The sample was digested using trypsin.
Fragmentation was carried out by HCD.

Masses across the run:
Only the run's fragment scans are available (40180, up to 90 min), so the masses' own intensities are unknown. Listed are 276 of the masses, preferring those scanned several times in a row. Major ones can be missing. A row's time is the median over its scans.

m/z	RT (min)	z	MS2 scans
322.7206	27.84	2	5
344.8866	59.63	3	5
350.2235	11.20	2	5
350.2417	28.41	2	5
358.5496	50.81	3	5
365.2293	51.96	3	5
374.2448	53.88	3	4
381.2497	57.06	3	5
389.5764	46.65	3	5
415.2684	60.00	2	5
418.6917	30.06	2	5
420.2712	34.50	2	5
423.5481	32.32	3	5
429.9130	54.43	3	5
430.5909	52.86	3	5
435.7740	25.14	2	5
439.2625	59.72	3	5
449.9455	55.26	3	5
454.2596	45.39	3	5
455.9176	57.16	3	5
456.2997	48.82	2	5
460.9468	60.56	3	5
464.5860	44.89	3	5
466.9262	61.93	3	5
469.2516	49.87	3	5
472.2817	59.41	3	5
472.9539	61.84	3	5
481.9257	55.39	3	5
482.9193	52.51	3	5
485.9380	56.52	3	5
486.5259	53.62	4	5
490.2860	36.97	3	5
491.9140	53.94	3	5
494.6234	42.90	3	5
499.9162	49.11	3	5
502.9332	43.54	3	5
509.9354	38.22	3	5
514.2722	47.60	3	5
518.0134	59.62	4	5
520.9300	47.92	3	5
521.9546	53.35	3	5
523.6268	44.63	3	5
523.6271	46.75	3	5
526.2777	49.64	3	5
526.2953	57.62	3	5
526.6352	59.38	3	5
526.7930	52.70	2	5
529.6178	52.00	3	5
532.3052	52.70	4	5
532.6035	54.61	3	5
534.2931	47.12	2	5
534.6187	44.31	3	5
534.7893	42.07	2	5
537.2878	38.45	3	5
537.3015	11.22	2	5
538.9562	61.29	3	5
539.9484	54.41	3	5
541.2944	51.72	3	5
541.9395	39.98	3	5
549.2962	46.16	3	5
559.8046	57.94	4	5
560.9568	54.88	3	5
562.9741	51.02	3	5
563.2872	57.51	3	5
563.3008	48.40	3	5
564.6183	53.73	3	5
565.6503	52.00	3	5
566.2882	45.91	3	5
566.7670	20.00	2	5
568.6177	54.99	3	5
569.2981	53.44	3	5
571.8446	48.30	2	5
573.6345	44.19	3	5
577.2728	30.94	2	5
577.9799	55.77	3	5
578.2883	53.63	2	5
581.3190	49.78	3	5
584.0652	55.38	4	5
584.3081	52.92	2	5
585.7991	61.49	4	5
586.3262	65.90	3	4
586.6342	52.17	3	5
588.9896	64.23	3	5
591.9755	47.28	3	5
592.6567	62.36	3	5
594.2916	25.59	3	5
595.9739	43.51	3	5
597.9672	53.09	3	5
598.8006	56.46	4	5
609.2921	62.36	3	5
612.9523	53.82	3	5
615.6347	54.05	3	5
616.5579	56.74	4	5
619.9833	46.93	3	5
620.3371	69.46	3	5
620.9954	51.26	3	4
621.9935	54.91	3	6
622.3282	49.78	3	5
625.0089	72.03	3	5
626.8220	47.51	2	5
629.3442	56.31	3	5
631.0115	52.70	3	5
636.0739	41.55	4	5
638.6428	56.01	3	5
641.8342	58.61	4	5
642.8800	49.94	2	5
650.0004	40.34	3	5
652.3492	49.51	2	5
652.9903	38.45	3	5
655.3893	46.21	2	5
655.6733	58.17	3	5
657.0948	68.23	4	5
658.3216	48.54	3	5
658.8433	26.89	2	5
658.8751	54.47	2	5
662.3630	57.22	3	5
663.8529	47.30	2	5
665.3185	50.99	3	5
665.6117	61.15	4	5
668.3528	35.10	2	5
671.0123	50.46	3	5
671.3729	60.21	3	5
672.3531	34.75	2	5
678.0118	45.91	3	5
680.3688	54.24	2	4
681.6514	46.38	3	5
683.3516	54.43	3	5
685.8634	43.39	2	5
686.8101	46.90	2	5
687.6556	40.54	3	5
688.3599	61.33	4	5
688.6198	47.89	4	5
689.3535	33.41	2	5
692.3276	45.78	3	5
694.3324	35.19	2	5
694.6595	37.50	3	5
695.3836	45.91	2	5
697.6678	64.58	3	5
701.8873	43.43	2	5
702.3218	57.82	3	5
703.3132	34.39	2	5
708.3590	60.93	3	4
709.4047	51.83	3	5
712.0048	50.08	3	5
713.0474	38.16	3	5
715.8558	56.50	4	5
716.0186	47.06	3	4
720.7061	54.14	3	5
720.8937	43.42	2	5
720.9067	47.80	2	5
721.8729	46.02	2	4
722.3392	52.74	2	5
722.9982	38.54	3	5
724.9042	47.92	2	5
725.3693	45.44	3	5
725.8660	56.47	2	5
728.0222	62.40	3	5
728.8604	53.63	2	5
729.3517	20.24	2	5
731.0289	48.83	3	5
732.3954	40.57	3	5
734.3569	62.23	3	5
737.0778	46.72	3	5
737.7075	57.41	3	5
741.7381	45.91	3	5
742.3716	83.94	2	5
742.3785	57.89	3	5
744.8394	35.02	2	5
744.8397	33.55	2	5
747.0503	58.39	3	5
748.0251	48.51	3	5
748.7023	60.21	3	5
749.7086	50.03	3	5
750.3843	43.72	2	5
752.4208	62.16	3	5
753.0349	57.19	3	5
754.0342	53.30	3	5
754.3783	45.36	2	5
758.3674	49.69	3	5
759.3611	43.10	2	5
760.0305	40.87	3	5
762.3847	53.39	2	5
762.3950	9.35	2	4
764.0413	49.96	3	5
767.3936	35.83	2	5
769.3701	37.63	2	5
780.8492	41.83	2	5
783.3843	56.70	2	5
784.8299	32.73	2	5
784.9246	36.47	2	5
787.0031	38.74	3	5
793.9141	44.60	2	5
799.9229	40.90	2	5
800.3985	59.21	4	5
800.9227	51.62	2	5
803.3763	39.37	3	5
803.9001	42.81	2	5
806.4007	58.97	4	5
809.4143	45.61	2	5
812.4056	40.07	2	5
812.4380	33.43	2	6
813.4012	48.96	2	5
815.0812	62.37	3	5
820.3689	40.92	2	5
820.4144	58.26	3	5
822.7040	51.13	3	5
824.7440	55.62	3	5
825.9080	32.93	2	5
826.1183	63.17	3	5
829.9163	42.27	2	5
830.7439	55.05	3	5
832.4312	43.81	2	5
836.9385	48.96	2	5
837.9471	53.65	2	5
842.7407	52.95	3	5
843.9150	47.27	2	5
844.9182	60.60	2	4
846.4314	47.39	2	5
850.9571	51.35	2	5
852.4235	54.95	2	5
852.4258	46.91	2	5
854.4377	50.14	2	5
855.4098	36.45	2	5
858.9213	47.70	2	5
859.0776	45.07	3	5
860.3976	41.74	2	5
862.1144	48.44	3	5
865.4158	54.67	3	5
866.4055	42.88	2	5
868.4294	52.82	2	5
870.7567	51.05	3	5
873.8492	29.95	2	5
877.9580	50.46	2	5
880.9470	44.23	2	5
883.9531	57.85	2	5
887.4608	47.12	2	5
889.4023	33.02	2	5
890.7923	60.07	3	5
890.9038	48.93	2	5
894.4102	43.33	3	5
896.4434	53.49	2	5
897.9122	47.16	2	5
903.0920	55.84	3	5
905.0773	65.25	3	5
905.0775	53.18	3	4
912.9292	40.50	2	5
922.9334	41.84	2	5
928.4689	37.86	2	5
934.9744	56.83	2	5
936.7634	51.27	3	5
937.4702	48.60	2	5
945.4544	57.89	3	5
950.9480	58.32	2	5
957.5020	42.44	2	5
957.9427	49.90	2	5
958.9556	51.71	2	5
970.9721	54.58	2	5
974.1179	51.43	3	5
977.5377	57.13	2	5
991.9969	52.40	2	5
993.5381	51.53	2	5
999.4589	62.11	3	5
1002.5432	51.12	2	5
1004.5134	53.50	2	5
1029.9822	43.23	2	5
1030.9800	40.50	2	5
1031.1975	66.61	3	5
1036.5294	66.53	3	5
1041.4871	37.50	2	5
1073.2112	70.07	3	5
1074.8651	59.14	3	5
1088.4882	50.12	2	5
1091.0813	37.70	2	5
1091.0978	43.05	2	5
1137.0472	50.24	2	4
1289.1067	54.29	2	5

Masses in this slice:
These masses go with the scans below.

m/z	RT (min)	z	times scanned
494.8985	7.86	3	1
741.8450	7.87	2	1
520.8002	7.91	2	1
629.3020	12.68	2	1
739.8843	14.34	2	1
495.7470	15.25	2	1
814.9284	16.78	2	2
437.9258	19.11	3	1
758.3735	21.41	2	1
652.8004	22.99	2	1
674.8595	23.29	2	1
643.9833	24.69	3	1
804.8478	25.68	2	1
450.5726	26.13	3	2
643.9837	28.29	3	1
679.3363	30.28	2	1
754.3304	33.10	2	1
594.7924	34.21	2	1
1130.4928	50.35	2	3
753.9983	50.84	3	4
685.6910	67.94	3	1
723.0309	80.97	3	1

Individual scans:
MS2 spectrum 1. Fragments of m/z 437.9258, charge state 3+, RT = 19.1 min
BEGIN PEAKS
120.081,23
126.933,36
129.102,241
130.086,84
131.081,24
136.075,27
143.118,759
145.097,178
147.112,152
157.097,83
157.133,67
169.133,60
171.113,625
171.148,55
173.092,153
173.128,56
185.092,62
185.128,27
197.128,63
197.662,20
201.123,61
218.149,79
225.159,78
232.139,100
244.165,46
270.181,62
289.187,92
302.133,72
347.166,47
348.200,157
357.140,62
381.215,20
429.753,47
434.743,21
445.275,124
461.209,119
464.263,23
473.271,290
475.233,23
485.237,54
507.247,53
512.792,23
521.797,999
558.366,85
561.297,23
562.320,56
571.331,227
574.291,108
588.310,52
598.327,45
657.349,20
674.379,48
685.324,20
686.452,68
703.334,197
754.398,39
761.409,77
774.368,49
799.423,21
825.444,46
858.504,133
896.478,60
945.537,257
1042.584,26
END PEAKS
Fragment assignments:
y1 +K: 147.112
y2 +A: 218.149
y3 +A: 289.187
y3^2: 145.097
y5 +GV: 445.275
y6 +I: 558.366
y7 +K: 686.452
y9 +GD: 858.504
y9^2: 429.753
y10 +S: 945.537
y10^2: 473.271
y11 +P: 1042.584
y11^2: 521.797
y11^3: 348.200
y12^2 +V: 571.331
b2 +AV: 171.113
b3 +V: 270.181
b8: 754.398
y1-18: 129.102
y1-17: 130.086
y2-17: 201.123
y10-18^2: 464.263
y11-18^2: 512.792
y12-18^2: 562.320
a2: 143.118
int GV: 157.097
int VP-28: 169.133
int PS: 185.092
int VP: 197.128
int PSGD: 357.140
int PSGDK: 485.237
Ranked matches:
  AVVPSGDKIGVAAK [confident]

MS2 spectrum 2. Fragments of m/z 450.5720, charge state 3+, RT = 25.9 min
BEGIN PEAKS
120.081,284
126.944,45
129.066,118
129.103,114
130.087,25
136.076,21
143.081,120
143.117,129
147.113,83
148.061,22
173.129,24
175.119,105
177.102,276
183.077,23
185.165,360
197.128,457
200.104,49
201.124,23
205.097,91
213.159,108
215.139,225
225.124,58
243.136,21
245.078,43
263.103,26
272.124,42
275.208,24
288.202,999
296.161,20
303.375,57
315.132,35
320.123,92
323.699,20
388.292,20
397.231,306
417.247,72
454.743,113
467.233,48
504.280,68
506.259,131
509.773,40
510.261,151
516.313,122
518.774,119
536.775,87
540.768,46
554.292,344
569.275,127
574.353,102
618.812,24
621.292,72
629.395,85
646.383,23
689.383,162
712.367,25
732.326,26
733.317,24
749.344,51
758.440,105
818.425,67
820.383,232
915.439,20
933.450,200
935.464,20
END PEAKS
Fragment assignments:
y1 +K: 147.113
y2 +K: 275.208
y3 +L: 388.292
y5 +GE: 574.353
y6 +N[Deamidated]: 689.383
y7 +E: 818.425
y8 +D: 933.450
y8^2: 467.233
y9^2 +F: 540.768
y10^2 +G: 569.275
y11^2 +V: 618.812
b2 +IV: 213.159
b4 +GF: 417.247
y1-18: 129.103
y1-17: 130.087
y8-18: 915.439
a2: 185.165
int GFD: 320.123
imm. F: 120.081
Ranked matches:
  IVGFDEN[Deamidated]GELKK [confident]

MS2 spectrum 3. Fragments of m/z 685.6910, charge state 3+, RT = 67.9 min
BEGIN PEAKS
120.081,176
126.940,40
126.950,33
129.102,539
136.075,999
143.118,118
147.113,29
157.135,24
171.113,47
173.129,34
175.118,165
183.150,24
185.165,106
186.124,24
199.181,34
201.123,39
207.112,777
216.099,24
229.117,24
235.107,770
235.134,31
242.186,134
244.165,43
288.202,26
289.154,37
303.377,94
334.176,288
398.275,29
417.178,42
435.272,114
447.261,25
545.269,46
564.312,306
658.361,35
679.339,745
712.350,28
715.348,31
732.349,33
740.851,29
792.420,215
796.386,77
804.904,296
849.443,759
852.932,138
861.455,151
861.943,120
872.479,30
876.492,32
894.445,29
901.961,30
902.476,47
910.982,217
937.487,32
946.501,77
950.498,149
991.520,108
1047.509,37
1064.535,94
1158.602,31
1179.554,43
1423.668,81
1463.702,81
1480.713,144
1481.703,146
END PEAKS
Fragment assignments:
y1 +R: 175.118
y2 +L: 288.202
y3 +F: 435.272
y4 +E: 564.312
y5 +D: 679.339
y6 +I: 792.420
y7 +G: 849.443
y8 +T: 950.498
y9 +N: 1064.535
y10 +D: 1179.554
y12 +PF: 1423.668
y12^2: 712.350
y13 +G: 1480.713
y13^2: 740.851
y14^2 +K: 804.904
y15^2 +L: 861.455
y16^2 +V: 910.982
y17^2 +A: 946.501
b2 +YA: 235.107
b3 +V: 334.176
b4 +L: 447.261
b8: 876.492
b9 +D: 991.520
y9-17: 1047.509
y13-17: 1463.702
y13-17^2: 732.349
y14-17^2: 796.386
y15-17^2: 852.932
y16-18^2: 901.961
y16-17^2: 902.476
y17-18^2: 937.487
a2: 207.112
int AV-28: 143.118
int AV: 171.113
int KG: 186.124
int ID-28: 201.123
int NT: 216.099
int ID: 229.117
int LK: 242.186
int VLKG: 398.275
int GPFD: 417.178
imm. F: 120.081
imm. Y: 136.075
Ranked matches:
  YAVLKGPFDNTGIDEFLR [confident]

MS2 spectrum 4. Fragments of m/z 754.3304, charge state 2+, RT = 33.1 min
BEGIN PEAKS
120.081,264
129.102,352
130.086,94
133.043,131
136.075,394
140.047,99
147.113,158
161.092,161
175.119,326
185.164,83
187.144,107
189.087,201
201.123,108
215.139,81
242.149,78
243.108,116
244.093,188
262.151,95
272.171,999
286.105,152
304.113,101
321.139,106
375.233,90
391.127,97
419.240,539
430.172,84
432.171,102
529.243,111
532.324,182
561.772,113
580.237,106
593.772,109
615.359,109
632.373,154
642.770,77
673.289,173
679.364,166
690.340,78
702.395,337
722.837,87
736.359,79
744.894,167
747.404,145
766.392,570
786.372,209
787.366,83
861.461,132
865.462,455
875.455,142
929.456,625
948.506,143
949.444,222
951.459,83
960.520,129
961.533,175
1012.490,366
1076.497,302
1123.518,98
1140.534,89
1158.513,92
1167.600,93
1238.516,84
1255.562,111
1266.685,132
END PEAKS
Fragment assignments:
y1 +R: 175.119
y2 +P: 272.171
y3 +F: 419.240
y4 +I: 532.324
y5 +M[Oxidation]: 679.364
y6 +S: 766.392
y7 +Y: 929.456
y8 +M[Oxidation]: 1076.497
b2 +TS: 189.087
b3 +D: 304.113
b4 +Q: 432.171
y5-64: 615.359
y6-64: 702.395
y7-64: 865.462
y8-64: 1012.490
y9-18^2: 593.772
b3-18: 286.105
a2: 161.092
int DQ: 244.093
int DQM[Oxidation]: 391.127
imm. F: 120.081
imm. Y: 136.075
Ranked matches:
  TSDQM[Oxidation]YSM[Oxidation]IFPR [confident]

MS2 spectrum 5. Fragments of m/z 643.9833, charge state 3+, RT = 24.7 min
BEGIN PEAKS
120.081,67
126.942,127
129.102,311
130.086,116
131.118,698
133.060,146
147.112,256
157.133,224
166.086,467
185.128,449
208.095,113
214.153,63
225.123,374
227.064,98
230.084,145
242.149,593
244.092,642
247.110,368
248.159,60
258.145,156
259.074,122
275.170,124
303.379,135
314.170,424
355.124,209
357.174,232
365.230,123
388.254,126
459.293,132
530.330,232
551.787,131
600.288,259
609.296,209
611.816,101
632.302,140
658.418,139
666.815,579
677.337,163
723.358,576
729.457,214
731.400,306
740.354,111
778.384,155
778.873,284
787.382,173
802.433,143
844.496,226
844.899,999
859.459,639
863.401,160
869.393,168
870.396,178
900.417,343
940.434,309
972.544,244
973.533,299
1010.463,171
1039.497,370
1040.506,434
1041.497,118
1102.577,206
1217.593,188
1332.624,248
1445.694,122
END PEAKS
Fragment assignments:
y1 +K: 147.112
y2 +Q: 275.170
y3 +L: 388.254
y4 +A: 459.293
y5 +A: 530.330
y6 +K: 658.418
y7 +A: 729.457
y7^2: 365.230
y8 +D: 844.496
y9 +E: 973.533
y10 +E: 1102.577
y10^2: 551.787
y11 +D: 1217.593
y11^2: 609.296
y12 +D: 1332.624
y12^2: 666.815
y13 +L: 1445.694
y13^2: 723.358
y14^2 +Q: 787.382
y15^2 +D: 844.899
b2 +LQ: 242.149
b3 +D: 357.174
y1-18: 129.102
y1-17: 130.086
y2-17: 258.145
y11-18^2: 600.288
y14-18^2: 778.384
y14-17^2: 778.873
y16-17^2: 900.417
b2-17: 225.123
a2: 214.153
int AL-28: 157.133
int AL: 185.128
int QD: 244.092
Ranked matches:
  LQDQLDDEEDAKAALQK [leaning]

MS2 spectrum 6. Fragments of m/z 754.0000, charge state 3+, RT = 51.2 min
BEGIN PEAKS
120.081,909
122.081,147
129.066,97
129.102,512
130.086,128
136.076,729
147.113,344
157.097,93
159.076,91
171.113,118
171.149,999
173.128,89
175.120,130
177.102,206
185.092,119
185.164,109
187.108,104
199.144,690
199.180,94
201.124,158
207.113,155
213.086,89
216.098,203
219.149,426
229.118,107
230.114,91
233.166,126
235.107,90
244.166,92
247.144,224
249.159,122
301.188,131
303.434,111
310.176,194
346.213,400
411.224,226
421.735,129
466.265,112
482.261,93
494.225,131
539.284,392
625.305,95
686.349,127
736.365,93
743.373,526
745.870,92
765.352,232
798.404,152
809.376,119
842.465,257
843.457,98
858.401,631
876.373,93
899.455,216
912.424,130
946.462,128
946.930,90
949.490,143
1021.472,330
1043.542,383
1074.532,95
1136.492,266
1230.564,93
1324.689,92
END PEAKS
Fragment assignments:
y1 +K: 147.113
y2 +Y: 310.176
y3 +T: 411.224
y4 +A: 482.261
y5 +G: 539.284
y6 +F: 686.349
y7 +G: 743.373
y8 +D: 858.401
y9 +Y: 1021.472
y10 +D: 1136.492
b2 +VV: 199.144
b3 +F: 346.213
y1-18: 129.102
y1-17: 130.086
a2: 171.149
int GA: 129.066
int VS: 187.108
int TN: 216.098
int VF-28: 219.149
int GAT: 230.114
int VF: 247.144
imm. F: 120.081
imm. Y: 136.076
Ranked matches:
  VVFVSDDTNM[Oxidation]DYDGFGATYK [confident]

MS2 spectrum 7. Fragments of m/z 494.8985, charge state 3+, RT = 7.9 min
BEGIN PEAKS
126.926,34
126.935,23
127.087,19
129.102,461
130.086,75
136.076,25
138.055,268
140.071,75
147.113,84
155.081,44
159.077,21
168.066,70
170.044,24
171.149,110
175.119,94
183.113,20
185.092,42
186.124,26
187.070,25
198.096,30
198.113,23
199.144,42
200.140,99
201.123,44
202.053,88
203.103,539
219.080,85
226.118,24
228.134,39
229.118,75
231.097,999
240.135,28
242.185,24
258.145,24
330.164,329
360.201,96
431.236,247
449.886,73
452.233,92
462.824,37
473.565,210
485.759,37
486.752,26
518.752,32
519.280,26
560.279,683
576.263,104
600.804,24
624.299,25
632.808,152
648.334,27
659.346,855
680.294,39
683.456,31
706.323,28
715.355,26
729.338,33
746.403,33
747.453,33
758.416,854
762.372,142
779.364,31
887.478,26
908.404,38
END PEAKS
Fragment assignments:
y1 +K: 147.113
y5: 680.294
y6 +V: 779.364
y7 +E: 908.404
y8^2 +K: 518.752
y9^2 +D: 576.263
y10^2 +L: 632.808
y11^2 +M[Oxidation]: 706.323
b2 +AM[Oxidation]: 219.080
y1-18: 129.102
y1-17: 130.086
y2-18: 258.145
y8-64^2: 486.752
y10-17^2: 624.299
b2-64: 155.081
prec-64^3: 473.565
Ranked matches:
  AM[Oxidation]LDKEVM[Oxidation]EQEK [fairly confident]

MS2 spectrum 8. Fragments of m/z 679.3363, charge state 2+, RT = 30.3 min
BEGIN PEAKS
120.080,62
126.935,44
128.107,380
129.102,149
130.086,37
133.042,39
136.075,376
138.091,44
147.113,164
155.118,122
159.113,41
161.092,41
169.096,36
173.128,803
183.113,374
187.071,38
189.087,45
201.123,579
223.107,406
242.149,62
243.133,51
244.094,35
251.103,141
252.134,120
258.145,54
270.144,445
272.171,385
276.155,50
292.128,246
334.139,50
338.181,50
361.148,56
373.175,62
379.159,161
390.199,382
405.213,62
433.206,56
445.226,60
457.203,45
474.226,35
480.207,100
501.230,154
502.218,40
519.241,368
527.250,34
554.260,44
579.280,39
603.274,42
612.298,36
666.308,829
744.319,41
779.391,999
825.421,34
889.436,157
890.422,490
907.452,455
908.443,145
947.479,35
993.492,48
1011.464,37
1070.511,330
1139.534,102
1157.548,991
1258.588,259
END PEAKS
Fragment assignments:
y1 +K: 147.113
y2 +E: 276.155
y3 +N: 390.199
y4 +E: 519.241
y5 +F: 666.308
y6 +L: 779.391
y7 +Q: 907.452
y8 +Y: 1070.511
y9 +S: 1157.548
y10 +T: 1258.588
b2 +VT: 201.123
b5 +SYQ: 579.280
y1-18: 129.102
y1-17: 130.086
y2-18: 258.145
y3-17: 373.175
y4-18: 501.230
y4-17: 502.218
y7-18: 889.436
y7-17: 890.422
y7-18^2: 445.226
y8-17^2: 527.250
y9-18: 1139.534
b2-18: 183.113
b3-18: 270.144
b4-18: 433.206
a2: 173.128
int TS-28: 161.092
int TS: 189.087
int SY-28: 223.107
int QL: 242.149
int EN: 244.094
int SY: 251.103
int YQ: 292.128
int SYQ-18: 361.148
int SYQ: 379.159
int YQL: 405.213
int TSYQ: 480.207
imm. F: 120.080
imm. Y: 136.075
Ranked matches:
  VTSYQLFENEK [confident]

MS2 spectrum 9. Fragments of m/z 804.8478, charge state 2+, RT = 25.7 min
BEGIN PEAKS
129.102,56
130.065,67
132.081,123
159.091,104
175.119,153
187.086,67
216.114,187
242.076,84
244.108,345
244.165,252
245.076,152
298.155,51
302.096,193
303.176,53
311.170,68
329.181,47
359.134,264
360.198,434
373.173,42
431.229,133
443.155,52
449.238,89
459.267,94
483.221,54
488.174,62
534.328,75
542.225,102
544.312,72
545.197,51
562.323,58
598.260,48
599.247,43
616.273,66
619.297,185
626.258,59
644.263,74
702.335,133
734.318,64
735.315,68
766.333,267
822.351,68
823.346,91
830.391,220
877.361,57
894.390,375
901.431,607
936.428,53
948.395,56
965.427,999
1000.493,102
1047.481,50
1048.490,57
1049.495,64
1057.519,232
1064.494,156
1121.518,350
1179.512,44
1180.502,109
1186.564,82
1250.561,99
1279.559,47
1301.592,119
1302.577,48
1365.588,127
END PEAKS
Fragment assignments:
y1 +R: 175.119
y2 +Q: 303.176
y3 +G: 360.198
y4 +V: 459.267
y5 +C[Carbamidomethyl]: 619.297
y6 +M[Oxidation]: 766.333
y7 +Q: 894.390
y8 +A: 965.427
y8^2: 483.221
y9 +V: 1064.494
y10 +G: 1121.518
y11 +E: 1250.561
y12 +D: 1365.588
b2 +GW: 244.108
b3 +D: 359.134
b4 +E: 488.174
b5 +G: 545.197
b6 +V: 644.263
y6-64: 702.335
y7-64: 830.391
y7-17: 877.361
y8-64: 901.431
y8-17: 948.395
y9-64: 1000.493
y10-64: 1057.519
y11-64: 1186.564
y12-64: 1301.592
b6-18: 626.258
a2: 216.114
a6: 616.273
int DE: 245.076
int DEG: 302.096
imm. W: 159.091
Ranked matches:
  GWDEGVAQM[Oxidation]C[Carbamidomethyl]VGQR [confident]

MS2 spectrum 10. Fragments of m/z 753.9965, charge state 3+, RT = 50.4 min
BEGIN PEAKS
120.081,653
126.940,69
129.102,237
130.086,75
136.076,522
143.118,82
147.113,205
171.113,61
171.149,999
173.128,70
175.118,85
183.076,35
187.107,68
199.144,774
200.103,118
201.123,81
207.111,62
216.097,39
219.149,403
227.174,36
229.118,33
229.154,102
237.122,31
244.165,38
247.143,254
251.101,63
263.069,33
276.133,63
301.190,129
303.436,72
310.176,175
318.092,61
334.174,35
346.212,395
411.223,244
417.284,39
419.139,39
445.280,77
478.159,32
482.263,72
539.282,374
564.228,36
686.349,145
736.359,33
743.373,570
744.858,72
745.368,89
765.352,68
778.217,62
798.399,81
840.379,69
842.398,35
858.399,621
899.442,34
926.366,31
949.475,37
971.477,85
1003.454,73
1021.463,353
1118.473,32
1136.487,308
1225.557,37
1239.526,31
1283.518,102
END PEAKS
The same precursor as scan 6. Recurring here: that scan's y3, y4, y5, y6, y7, y8, y9 and y10.
Fragment assignments:
y1 +K: 147.113
y2 +Y: 310.176
y3 +T: 411.223
y4 +A: 482.263
y5 +G: 539.282
y6 +F: 686.349
y7 +G: 743.373
y8 +D: 858.399
y9 +Y: 1021.463
y10 +D: 1136.487
y11 +M[Oxidation]: 1283.518
b2 +VV: 199.144
b3 +F: 346.212
b4 +V: 445.280
b11: 1239.526
y1-18: 129.102
y1-17: 130.086
y9-18: 1003.454
y10-18: 1118.473
a2: 171.149
a4: 417.284
int VS: 187.107
int TN: 216.097
int VF-28: 219.149
int VF: 247.143
int M[Oxidation]D: 263.069
int FGA: 276.133
int SDD: 318.092
int FVS: 334.174
int SDDT: 419.139
int DTNM[Oxidation]: 478.159
imm. F: 120.081
imm. Y: 136.076
Ranked matches:
  VVFVSDDTNM[Oxidation]DYDGFGATYK [confident]

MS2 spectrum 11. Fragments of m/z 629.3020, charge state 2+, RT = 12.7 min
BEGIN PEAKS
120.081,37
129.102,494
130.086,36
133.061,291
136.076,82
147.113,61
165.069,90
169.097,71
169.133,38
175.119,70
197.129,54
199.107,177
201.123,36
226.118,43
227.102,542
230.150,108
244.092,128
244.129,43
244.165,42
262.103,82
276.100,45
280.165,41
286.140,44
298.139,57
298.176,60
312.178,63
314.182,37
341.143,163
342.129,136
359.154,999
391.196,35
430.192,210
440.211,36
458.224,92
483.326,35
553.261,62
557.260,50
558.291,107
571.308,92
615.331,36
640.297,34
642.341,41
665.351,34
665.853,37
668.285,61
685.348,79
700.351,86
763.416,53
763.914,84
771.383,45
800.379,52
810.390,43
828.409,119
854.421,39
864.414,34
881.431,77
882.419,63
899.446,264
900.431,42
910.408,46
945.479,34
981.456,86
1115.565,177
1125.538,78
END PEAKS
Fragment assignments:
y1 +N: 133.061
y2 +E: 262.103
y3 +P: 359.154
y4 +A: 430.192
y7 +LEQ: 800.379
b4: 458.224
b5 +L: 571.308
b6 +E: 700.351
b7 +Q: 828.409
b8 +A: 899.446
b10 +PE: 1125.538
y2-18: 244.092
y3-18: 341.143
y3-17: 342.129
b4-18: 440.211
b8-18: 881.431
b8-17: 882.419
int AP: 169.097
int PE-28: 199.107
int PE: 227.102
int DK: 244.129
int APE: 298.139
Ranked matches:
  VDKDLEQAPEN [confident]

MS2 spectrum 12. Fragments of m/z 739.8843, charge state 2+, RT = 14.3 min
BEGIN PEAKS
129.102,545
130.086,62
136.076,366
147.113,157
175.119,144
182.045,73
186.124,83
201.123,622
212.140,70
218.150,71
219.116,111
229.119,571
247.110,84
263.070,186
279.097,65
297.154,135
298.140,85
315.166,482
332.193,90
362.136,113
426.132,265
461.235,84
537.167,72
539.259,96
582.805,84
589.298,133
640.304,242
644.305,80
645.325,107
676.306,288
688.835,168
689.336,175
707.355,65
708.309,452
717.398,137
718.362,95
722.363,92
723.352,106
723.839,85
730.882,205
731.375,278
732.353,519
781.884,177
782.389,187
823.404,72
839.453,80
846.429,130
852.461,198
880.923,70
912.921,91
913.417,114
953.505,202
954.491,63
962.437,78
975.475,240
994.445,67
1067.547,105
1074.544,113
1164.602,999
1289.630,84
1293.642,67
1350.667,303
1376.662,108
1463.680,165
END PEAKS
Fragment assignments:
y1 +R: 175.119
y4 +SYN: 539.259
y5 +T: 640.304
y7 +IV: 852.461
y8 +T: 953.505
y9 +N: 1067.547
y10 +P: 1164.602
y10^2: 582.805
y11 +E: 1293.642
y12 +G: 1350.667
b2 +KG: 186.124
b3 +E: 315.166
b3-18: 297.154
b3-17: 298.140
prec-18^2: 730.882
prec-17^2: 731.375
imm. Y: 136.076
Ranked matches:
  KGEPNTIVTSYNR [confident]

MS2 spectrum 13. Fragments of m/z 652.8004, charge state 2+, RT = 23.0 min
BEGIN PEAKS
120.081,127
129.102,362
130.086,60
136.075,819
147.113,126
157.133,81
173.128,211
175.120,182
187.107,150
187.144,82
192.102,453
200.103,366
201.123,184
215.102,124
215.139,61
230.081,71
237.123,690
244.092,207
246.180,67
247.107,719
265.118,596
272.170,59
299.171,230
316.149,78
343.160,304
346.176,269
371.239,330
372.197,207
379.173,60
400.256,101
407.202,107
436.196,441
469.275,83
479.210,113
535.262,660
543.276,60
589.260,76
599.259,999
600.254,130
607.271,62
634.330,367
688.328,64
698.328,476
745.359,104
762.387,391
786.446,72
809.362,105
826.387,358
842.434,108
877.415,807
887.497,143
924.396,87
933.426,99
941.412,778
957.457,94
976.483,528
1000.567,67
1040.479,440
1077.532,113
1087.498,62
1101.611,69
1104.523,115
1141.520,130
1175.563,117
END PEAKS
Fragment assignments:
y1 +R: 175.120
y3 +GM[Oxidation]: 379.173
y4 +G: 436.196
y5 +Y: 599.259
y6 +V: 698.328
y7 +Q: 826.387
y8 +D: 941.412
y9 +V: 1040.479
y10 +T: 1141.520
b2 +YT: 265.118
b4 +VD: 479.210
b5 +Q: 607.271
y4-64: 372.197
y5-64: 535.262
y6-64: 634.330
y7-64: 762.387
y7-17: 809.362
y8-64: 877.415
y9-64: 976.483
y10-64: 1077.532
b2-18: 247.107
b3-18: 346.176
b5-18: 589.260
b6-18: 688.328
a2: 237.123
int TV-28: 173.128
int VD-28: 187.107
int TV: 201.123
int VD: 215.102
int DQ: 244.092
int TVD: 316.149
int VDQ: 343.160
imm. Y: 136.075
Ranked matches:
  YTVDQVYGGM[Oxidation]R [confident]

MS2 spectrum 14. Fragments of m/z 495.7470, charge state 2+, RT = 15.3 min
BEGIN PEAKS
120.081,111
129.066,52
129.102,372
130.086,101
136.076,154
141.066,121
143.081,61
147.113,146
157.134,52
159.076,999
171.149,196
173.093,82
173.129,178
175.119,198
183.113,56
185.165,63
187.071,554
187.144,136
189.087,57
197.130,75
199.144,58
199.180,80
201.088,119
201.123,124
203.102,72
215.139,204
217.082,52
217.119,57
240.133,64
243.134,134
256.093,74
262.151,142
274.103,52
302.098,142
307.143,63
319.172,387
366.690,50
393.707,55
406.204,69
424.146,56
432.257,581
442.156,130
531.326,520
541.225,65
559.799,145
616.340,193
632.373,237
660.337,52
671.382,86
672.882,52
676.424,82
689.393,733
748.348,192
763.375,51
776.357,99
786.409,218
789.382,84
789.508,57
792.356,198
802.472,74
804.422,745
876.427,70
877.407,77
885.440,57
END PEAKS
Fragment assignments:
y1 +R: 175.119
y2 +S: 262.151
y3 +G: 319.172
y4 +I: 432.257
y5 +V: 531.326
y6 +T: 632.373
y7 +G: 689.393
y8 +D: 804.422
b2 +DA: 187.071
b3 +D: 302.098
y7-18: 671.382
y8-18: 786.409
y8-18^2: 393.707
b5-18: 442.156
b6-18: 541.225
a2: 159.076
a3: 274.103
int TV-28: 173.129
int TV-18: 183.113
int TV: 201.123
Ranked matches:
  DADGTVIGSR [confident]

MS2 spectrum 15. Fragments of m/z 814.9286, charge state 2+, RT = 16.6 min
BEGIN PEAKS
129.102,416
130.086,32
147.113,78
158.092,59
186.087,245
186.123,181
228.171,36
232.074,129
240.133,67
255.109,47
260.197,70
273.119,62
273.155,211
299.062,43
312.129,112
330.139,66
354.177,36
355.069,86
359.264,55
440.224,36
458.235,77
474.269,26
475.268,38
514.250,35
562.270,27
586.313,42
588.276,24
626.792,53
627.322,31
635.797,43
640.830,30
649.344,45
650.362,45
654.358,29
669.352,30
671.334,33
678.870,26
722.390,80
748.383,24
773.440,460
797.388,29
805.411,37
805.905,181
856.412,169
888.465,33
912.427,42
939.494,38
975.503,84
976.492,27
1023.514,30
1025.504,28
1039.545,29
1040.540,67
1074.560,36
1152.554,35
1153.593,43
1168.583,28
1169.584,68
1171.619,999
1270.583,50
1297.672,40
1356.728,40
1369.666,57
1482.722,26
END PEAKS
Fragment assignments:
y1 +K: 147.113
y2 +L: 260.197
y3 +V: 359.264
y7: 773.440
y8 +D: 888.465
y9 +S: 975.503
y10 +V: 1074.560
y11 +P: 1171.619
y11^2: 586.313
y12^2 +K: 650.362
y13 +G: 1356.728
y13^2: 678.870
y14^2 +S: 722.390
b2 +NA: 186.087
b3 +S: 273.119
b4 +G: 330.139
b5 +K: 458.235
b7 +PV: 654.358
b9 +SD: 856.412
b13: 1270.583
b13^2: 635.797
b14 +V: 1369.666
b15 +L: 1482.722
y1-18: 129.102
y1-17: 130.086
y11-18: 1153.593
b3-18: 255.109
b4-18: 312.129
b5-18: 440.224
b12-18^2: 562.270
b13-18^2: 626.792
a2: 158.092
int GK: 186.123
int SGK: 273.155
int PSTEV: 514.250
Ranked matches:
  NASGKPVSDPSTEVLK [confident]

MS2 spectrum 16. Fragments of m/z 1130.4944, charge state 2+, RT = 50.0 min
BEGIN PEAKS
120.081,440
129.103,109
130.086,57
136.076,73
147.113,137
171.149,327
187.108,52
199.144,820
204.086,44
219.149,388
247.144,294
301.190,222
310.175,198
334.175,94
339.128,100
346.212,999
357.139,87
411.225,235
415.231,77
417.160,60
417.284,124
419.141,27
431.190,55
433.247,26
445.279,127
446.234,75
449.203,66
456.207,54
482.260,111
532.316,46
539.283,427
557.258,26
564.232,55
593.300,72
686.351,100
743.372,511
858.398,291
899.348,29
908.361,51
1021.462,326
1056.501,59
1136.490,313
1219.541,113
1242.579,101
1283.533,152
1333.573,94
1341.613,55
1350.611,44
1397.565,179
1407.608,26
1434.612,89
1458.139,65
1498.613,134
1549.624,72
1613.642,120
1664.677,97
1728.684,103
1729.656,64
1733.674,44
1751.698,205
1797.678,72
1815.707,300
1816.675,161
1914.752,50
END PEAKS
Same neutral mass as scan 6, at another charge. The peaks in common include scan 6's y3, y4, y5, y6, y7, y8, y9 and y10.
Fragment assignments:
y1 +K: 147.113
y2 +Y: 310.175
y3 +T: 411.225
y4 +A: 482.260
y5 +G: 539.283
y6 +F: 686.351
y7 +G: 743.372
y8 +D: 858.398
y9 +Y: 1021.462
y10 +D: 1136.490
y11 +M[Oxidation]: 1283.533
y12 +N: 1397.565
y13 +T: 1498.613
y14 +D: 1613.642
y15 +D: 1728.684
y16 +S: 1815.707
y16^2: 908.361
y17 +V: 1914.752
b2 +VV: 199.144
b3 +F: 346.212
b4 +V: 445.279
b5 +S: 532.316
y1-18: 129.103
y1-17: 130.086
y12-64: 1333.573
y13-64: 1434.612
y15-64: 1664.677
y16-64: 1751.698
y16-18: 1797.678
y16-18^2: 899.348
a2: 171.149
a4: 417.284
int VS: 187.108
int VF-28: 219.149
int VF: 247.144
int FVS: 334.175
int VSDD: 417.160
int SDDT: 419.141
int VFVS: 433.247
int FVSD: 449.203
imm. F: 120.081
imm. Y: 136.076
Ranked matches:
  VVFVSDDTNM[Oxidation]DYDGFGATYK [confident]

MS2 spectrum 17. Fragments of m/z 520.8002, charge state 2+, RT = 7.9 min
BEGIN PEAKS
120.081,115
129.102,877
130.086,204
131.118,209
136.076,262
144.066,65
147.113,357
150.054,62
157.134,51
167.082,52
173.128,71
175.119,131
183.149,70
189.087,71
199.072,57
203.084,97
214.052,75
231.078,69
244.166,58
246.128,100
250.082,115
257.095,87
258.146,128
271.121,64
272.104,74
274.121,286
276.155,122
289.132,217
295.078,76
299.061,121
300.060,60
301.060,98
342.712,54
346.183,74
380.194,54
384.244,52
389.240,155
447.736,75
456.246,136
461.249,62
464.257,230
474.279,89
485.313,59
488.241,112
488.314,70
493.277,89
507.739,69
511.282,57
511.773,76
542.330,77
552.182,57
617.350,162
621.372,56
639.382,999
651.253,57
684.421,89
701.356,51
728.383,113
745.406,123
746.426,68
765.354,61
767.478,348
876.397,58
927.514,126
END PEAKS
Fragment assignments:
y1 +K: 147.113
y4 +PQL: 485.313
y5 +G: 542.330
y6 +P: 639.382
y7 +K: 767.478
y7^2: 384.244
y8 +C[Carbamidomethyl]: 927.514
y8^2: 464.257
b2 +IC[Carbamidomethyl]: 274.121
y1-18: 129.102
y1-17: 130.086
a2: 246.128
int PGPQ: 380.194
int PGPQL: 493.277
Ranked matches:
  IC[Carbamidomethyl]KPGPQLK [confident]

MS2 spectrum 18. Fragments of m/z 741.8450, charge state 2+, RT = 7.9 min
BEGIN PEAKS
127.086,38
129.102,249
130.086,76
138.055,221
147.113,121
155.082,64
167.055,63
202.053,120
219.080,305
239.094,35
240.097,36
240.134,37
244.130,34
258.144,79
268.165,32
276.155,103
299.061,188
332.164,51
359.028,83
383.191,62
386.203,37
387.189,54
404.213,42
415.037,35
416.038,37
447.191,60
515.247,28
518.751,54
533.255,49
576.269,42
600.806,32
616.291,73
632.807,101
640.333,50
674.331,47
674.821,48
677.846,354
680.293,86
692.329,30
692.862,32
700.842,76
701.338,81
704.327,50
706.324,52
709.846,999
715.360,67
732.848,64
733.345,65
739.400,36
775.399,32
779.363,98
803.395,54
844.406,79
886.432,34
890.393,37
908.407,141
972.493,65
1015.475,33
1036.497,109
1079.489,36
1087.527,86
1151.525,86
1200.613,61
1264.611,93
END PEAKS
Same neutral mass as scan 7, at another charge and at about the same time. The peaks in common include that scan's y1, y5, y6, y7, y8^2, y9^2, y10^2 and y11^2.
Fragment assignments:
y1 +K: 147.113
y2 +E: 276.155
y3 +Q: 404.213
y4 +E: 533.255
y5 +M[Oxidation]: 680.293
y6 +V: 779.363
y7 +E: 908.407
y8 +K: 1036.497
y8^2: 518.751
y9 +D: 1151.525
y9^2: 576.269
y10 +L: 1264.611
y10^2: 632.807
y11^2 +M[Oxidation]: 706.324
b2 +AM[Oxidation]: 219.080
b3 +L: 332.164
b4 +D: 447.191
b6 +KE: 704.327
b7 +V: 803.395
y1-18: 129.102
y1-17: 130.086
y2-18: 258.144
y3-18: 386.203
y3-17: 387.189
y4-18: 515.247
y5-64: 616.291
y6-64: 715.360
y7-64: 844.406
y7-18: 890.393
y8-64: 972.493
y9-64: 1087.527
y10-64: 1200.613
y10-64^2: 600.806
b2-64: 155.082
b3-64: 268.165
b4-64: 383.191
b6-64: 640.333
b7-64: 739.400
b8-64: 886.432
b9-64: 1015.475
a7: 775.399
prec-64^2: 709.846
Ranked matches:
  AM[Oxidation]LDKEVM[Oxidation]EQEK [confident]

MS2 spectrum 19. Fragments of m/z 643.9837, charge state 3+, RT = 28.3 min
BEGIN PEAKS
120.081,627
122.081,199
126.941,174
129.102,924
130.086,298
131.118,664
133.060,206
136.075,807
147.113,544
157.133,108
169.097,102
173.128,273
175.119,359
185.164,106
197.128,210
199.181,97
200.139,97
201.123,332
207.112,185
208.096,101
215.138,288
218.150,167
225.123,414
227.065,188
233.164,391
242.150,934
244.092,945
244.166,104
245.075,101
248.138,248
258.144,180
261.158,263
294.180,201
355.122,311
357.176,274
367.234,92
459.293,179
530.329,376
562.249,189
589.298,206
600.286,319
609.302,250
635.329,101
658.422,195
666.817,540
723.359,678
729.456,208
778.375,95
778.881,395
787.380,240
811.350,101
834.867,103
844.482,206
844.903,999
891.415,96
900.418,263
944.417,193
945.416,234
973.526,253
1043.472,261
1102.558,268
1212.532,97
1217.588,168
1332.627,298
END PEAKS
Fragment assignments:
y1 +K: 147.113
y4 +ALQ: 459.293
y5 +A: 530.329
y6 +K: 658.422
y7 +A: 729.456
y8 +D: 844.482
y9 +E: 973.526
y10 +E: 1102.558
y11 +D: 1217.588
y11^2: 609.302
y12 +D: 1332.627
y12^2: 666.817
y13^2 +L: 723.359
y14^2 +Q: 787.380
y15^2 +D: 844.903
b2 +LQ: 242.150
b3 +D: 357.176
y1-18: 129.102
y1-17: 130.086
y2-17: 258.144
y14-18^2: 778.375
y14-17^2: 778.881
y16-17^2: 900.418
b2-17: 225.123
b7-17: 811.350
int AK: 200.139
int DE-18: 227.065
int QD: 244.092
int DE: 245.075
Ranked matches:
  LQDQLDDEEDAKAALQK [leaning]

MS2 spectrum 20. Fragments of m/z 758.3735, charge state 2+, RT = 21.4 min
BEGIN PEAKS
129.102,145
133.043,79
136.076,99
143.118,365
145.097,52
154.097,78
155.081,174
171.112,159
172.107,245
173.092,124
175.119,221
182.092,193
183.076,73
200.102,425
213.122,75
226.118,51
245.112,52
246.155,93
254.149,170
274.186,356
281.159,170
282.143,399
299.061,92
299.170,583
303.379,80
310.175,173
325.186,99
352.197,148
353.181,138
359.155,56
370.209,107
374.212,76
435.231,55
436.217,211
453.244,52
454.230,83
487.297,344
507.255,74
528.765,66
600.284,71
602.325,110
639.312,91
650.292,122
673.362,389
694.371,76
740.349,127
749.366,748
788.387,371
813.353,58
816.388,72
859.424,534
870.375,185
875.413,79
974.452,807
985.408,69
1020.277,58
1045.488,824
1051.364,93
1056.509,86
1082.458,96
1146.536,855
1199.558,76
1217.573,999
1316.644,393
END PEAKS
Fragment assignments:
y1 +R: 175.119
y2 +A: 246.155
y3 +Q: 374.212
y4 +L: 487.297
y5 +D: 602.325
y6 +A: 673.362
y7 +D: 788.387
y8 +A: 859.424
y9 +D: 974.452
y10 +A: 1045.488
y11 +T: 1146.536
y12 +A: 1217.573
y13 +V: 1316.644
b2 +QA: 200.102
b3 +V: 299.170
b4 +A: 370.209
y12-18: 1199.558
y12-18^2: 600.284
b2-18: 182.092
b2-17: 183.076
b3-18: 281.159
b3-17: 282.143
b4-18: 352.197
b4-17: 353.181
b5-18: 453.244
b5-17: 454.230
b7-18: 639.312
a2: 172.107
prec-18^2: 749.366
int AV-28: 143.118
int AT-28: 145.097
int AT-18: 155.081
int AV: 171.112
int AT: 173.092
int ATAD: 359.155
Ranked matches:
  QAVATADADADLQAR [confident]

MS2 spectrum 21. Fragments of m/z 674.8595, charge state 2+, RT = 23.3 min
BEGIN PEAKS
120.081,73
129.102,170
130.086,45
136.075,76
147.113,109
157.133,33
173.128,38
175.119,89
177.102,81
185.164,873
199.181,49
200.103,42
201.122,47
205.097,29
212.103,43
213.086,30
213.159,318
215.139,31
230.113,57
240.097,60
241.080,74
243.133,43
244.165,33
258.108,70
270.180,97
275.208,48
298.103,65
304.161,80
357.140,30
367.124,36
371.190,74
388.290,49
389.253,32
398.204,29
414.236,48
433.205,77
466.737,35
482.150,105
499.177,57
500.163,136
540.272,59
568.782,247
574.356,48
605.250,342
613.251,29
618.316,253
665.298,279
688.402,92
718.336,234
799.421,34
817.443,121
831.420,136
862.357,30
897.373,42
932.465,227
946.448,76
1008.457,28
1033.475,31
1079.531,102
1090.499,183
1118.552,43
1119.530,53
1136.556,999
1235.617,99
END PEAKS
Relative to scan 2, the neutral mass is about 0.99 Da lighter. Shared peaks include that scan's b2, y1, y2, y3 and y5. Moved by the same mass, divided by the ion's charge: scan 2's y6 to 688.402, y7 to 817.443, y8 to 932.465, y8^2 to 466.737, y9^2 to 540.272.
Fragment assignments:
y1 +K: 147.113
y2 +K: 275.208
y3 +L: 388.290
y5 +GE: 574.356
y6 +N: 688.402
y7 +E: 817.443
y8 +D: 932.465
y8^2: 466.737
y9 +F: 1079.531
y9^2: 540.272
y10 +G: 1136.556
y10^2: 568.782
y11 +V: 1235.617
y11^2: 618.316
b2 +IV: 213.159
b3 +G: 270.180
y1-18: 129.102
y1-17: 130.086
y7-18: 799.421
y10-18: 1118.552
y10-17: 1119.530
a2: 185.164
int GF-28: 177.102
int GF: 205.097
int EL-28: 215.139
int EL: 243.133
imm. F: 120.081
Ranked matches:
  IVGFDENGELKK [confident]

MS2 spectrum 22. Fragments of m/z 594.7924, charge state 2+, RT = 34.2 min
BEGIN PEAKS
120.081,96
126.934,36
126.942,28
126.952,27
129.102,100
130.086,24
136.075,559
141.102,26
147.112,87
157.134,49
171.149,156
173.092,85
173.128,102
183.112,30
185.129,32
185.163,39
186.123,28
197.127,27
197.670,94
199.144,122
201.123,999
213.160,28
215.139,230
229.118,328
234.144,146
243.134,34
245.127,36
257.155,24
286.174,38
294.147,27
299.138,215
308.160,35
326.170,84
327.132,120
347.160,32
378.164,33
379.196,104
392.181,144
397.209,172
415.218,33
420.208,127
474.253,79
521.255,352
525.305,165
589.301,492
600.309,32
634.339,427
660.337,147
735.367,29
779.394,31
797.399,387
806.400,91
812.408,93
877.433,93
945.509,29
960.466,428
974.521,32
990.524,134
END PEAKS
Fragment assignments:
y1 +K: 147.112
y2 +S: 234.144
y4 +GE: 420.208
y5 +T: 521.255
y6 +I: 634.339
y7 +Y: 797.399
y8 +Y: 960.466
b2 +DI: 229.118
b3 +Y: 392.181
y1-18: 129.102
y1-17: 130.086
y7-18: 779.394
a2: 201.123
int IT-18: 197.127
int IT: 215.139
int YY-28: 299.138
int YY: 327.132
imm. Y: 136.075
Ranked matches:
  DIYYITGESK [confident]
Probable co-eluting peptide: EITALAPPTM[Oxidation]K, 2+, precursor 594.32. Ions: b2 243.134, y2 294.147, b4 415.218, y5 589.301, y6 660.337, y9 945.509

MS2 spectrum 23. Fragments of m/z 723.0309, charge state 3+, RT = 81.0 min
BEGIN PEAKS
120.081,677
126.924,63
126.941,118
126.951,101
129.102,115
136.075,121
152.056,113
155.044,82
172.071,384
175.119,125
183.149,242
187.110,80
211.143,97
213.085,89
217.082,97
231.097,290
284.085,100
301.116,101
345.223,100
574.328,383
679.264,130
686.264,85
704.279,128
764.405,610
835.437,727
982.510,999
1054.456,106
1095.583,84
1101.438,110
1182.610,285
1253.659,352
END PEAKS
Fragment assignments:
y1 +R: 175.119
y3 +GL: 345.223
y5 +TQ: 574.328
y6 +W[Trp->Kynurenin]: 764.405
y7 +A: 835.437
y8 +F: 982.510
y9 +I: 1095.583
y10 +S: 1182.610
y11 +A: 1253.659
b2 +GN: 172.071
b3 +E: 301.116
b7: 704.279
b2-17: 155.044
b3-17: 284.085
b7-18: 686.264
int PI-28: 183.149
int PI: 211.143
int ET-18: 213.085
int ET: 231.097
imm. F: 120.081
Ranked matches:
  GNETSTNPIASIFAW[Trp->Kynurenin]TQGLR [fairly confident]

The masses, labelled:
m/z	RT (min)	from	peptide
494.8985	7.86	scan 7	AM[Oxidation]LDKEVM[Oxidation]EQEK
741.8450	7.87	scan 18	AM[Oxidation]LDKEVM[Oxidation]EQEK
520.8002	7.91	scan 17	IC[Carbamidomethyl]KPGPQLK
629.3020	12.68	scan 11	VDKDLEQAPEN
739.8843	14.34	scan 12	KGEPNTIVTSYNR
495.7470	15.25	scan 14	DADGTVIGSR
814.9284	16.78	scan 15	NASGKPVSDPSTEVLK
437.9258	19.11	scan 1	AVVPSGDKIGVAAK
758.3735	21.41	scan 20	QAVATADADADLQAR
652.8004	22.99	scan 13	YTVDQVYGGM[Oxidation]R
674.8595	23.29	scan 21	IVGFDENGELKK
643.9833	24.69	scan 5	LQDQLDDEEDAKAALQK (uncertain)
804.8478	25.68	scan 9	GWDEGVAQM[Oxidation]C[Carbamidomethyl]VGQR
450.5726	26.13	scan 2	IVGFDEN[Deamidated]GELKK
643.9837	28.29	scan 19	LQDQLDDEEDAKAALQK (uncertain)
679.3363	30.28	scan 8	VTSYQLFENEK
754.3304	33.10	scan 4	TSDQM[Oxidation]YSM[Oxidation]IFPR
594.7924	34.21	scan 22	DIYYITGESK
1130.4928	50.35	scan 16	VVFVSDDTNM[Oxidation]DYDGFGATYK
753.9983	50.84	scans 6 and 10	VVFVSDDTNM[Oxidation]DYDGFGATYK
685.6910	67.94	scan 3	YAVLKGPFDNTGIDEFLR
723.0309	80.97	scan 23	GNETSTNPIASIFAW[Trp->Kynurenin]TQGLR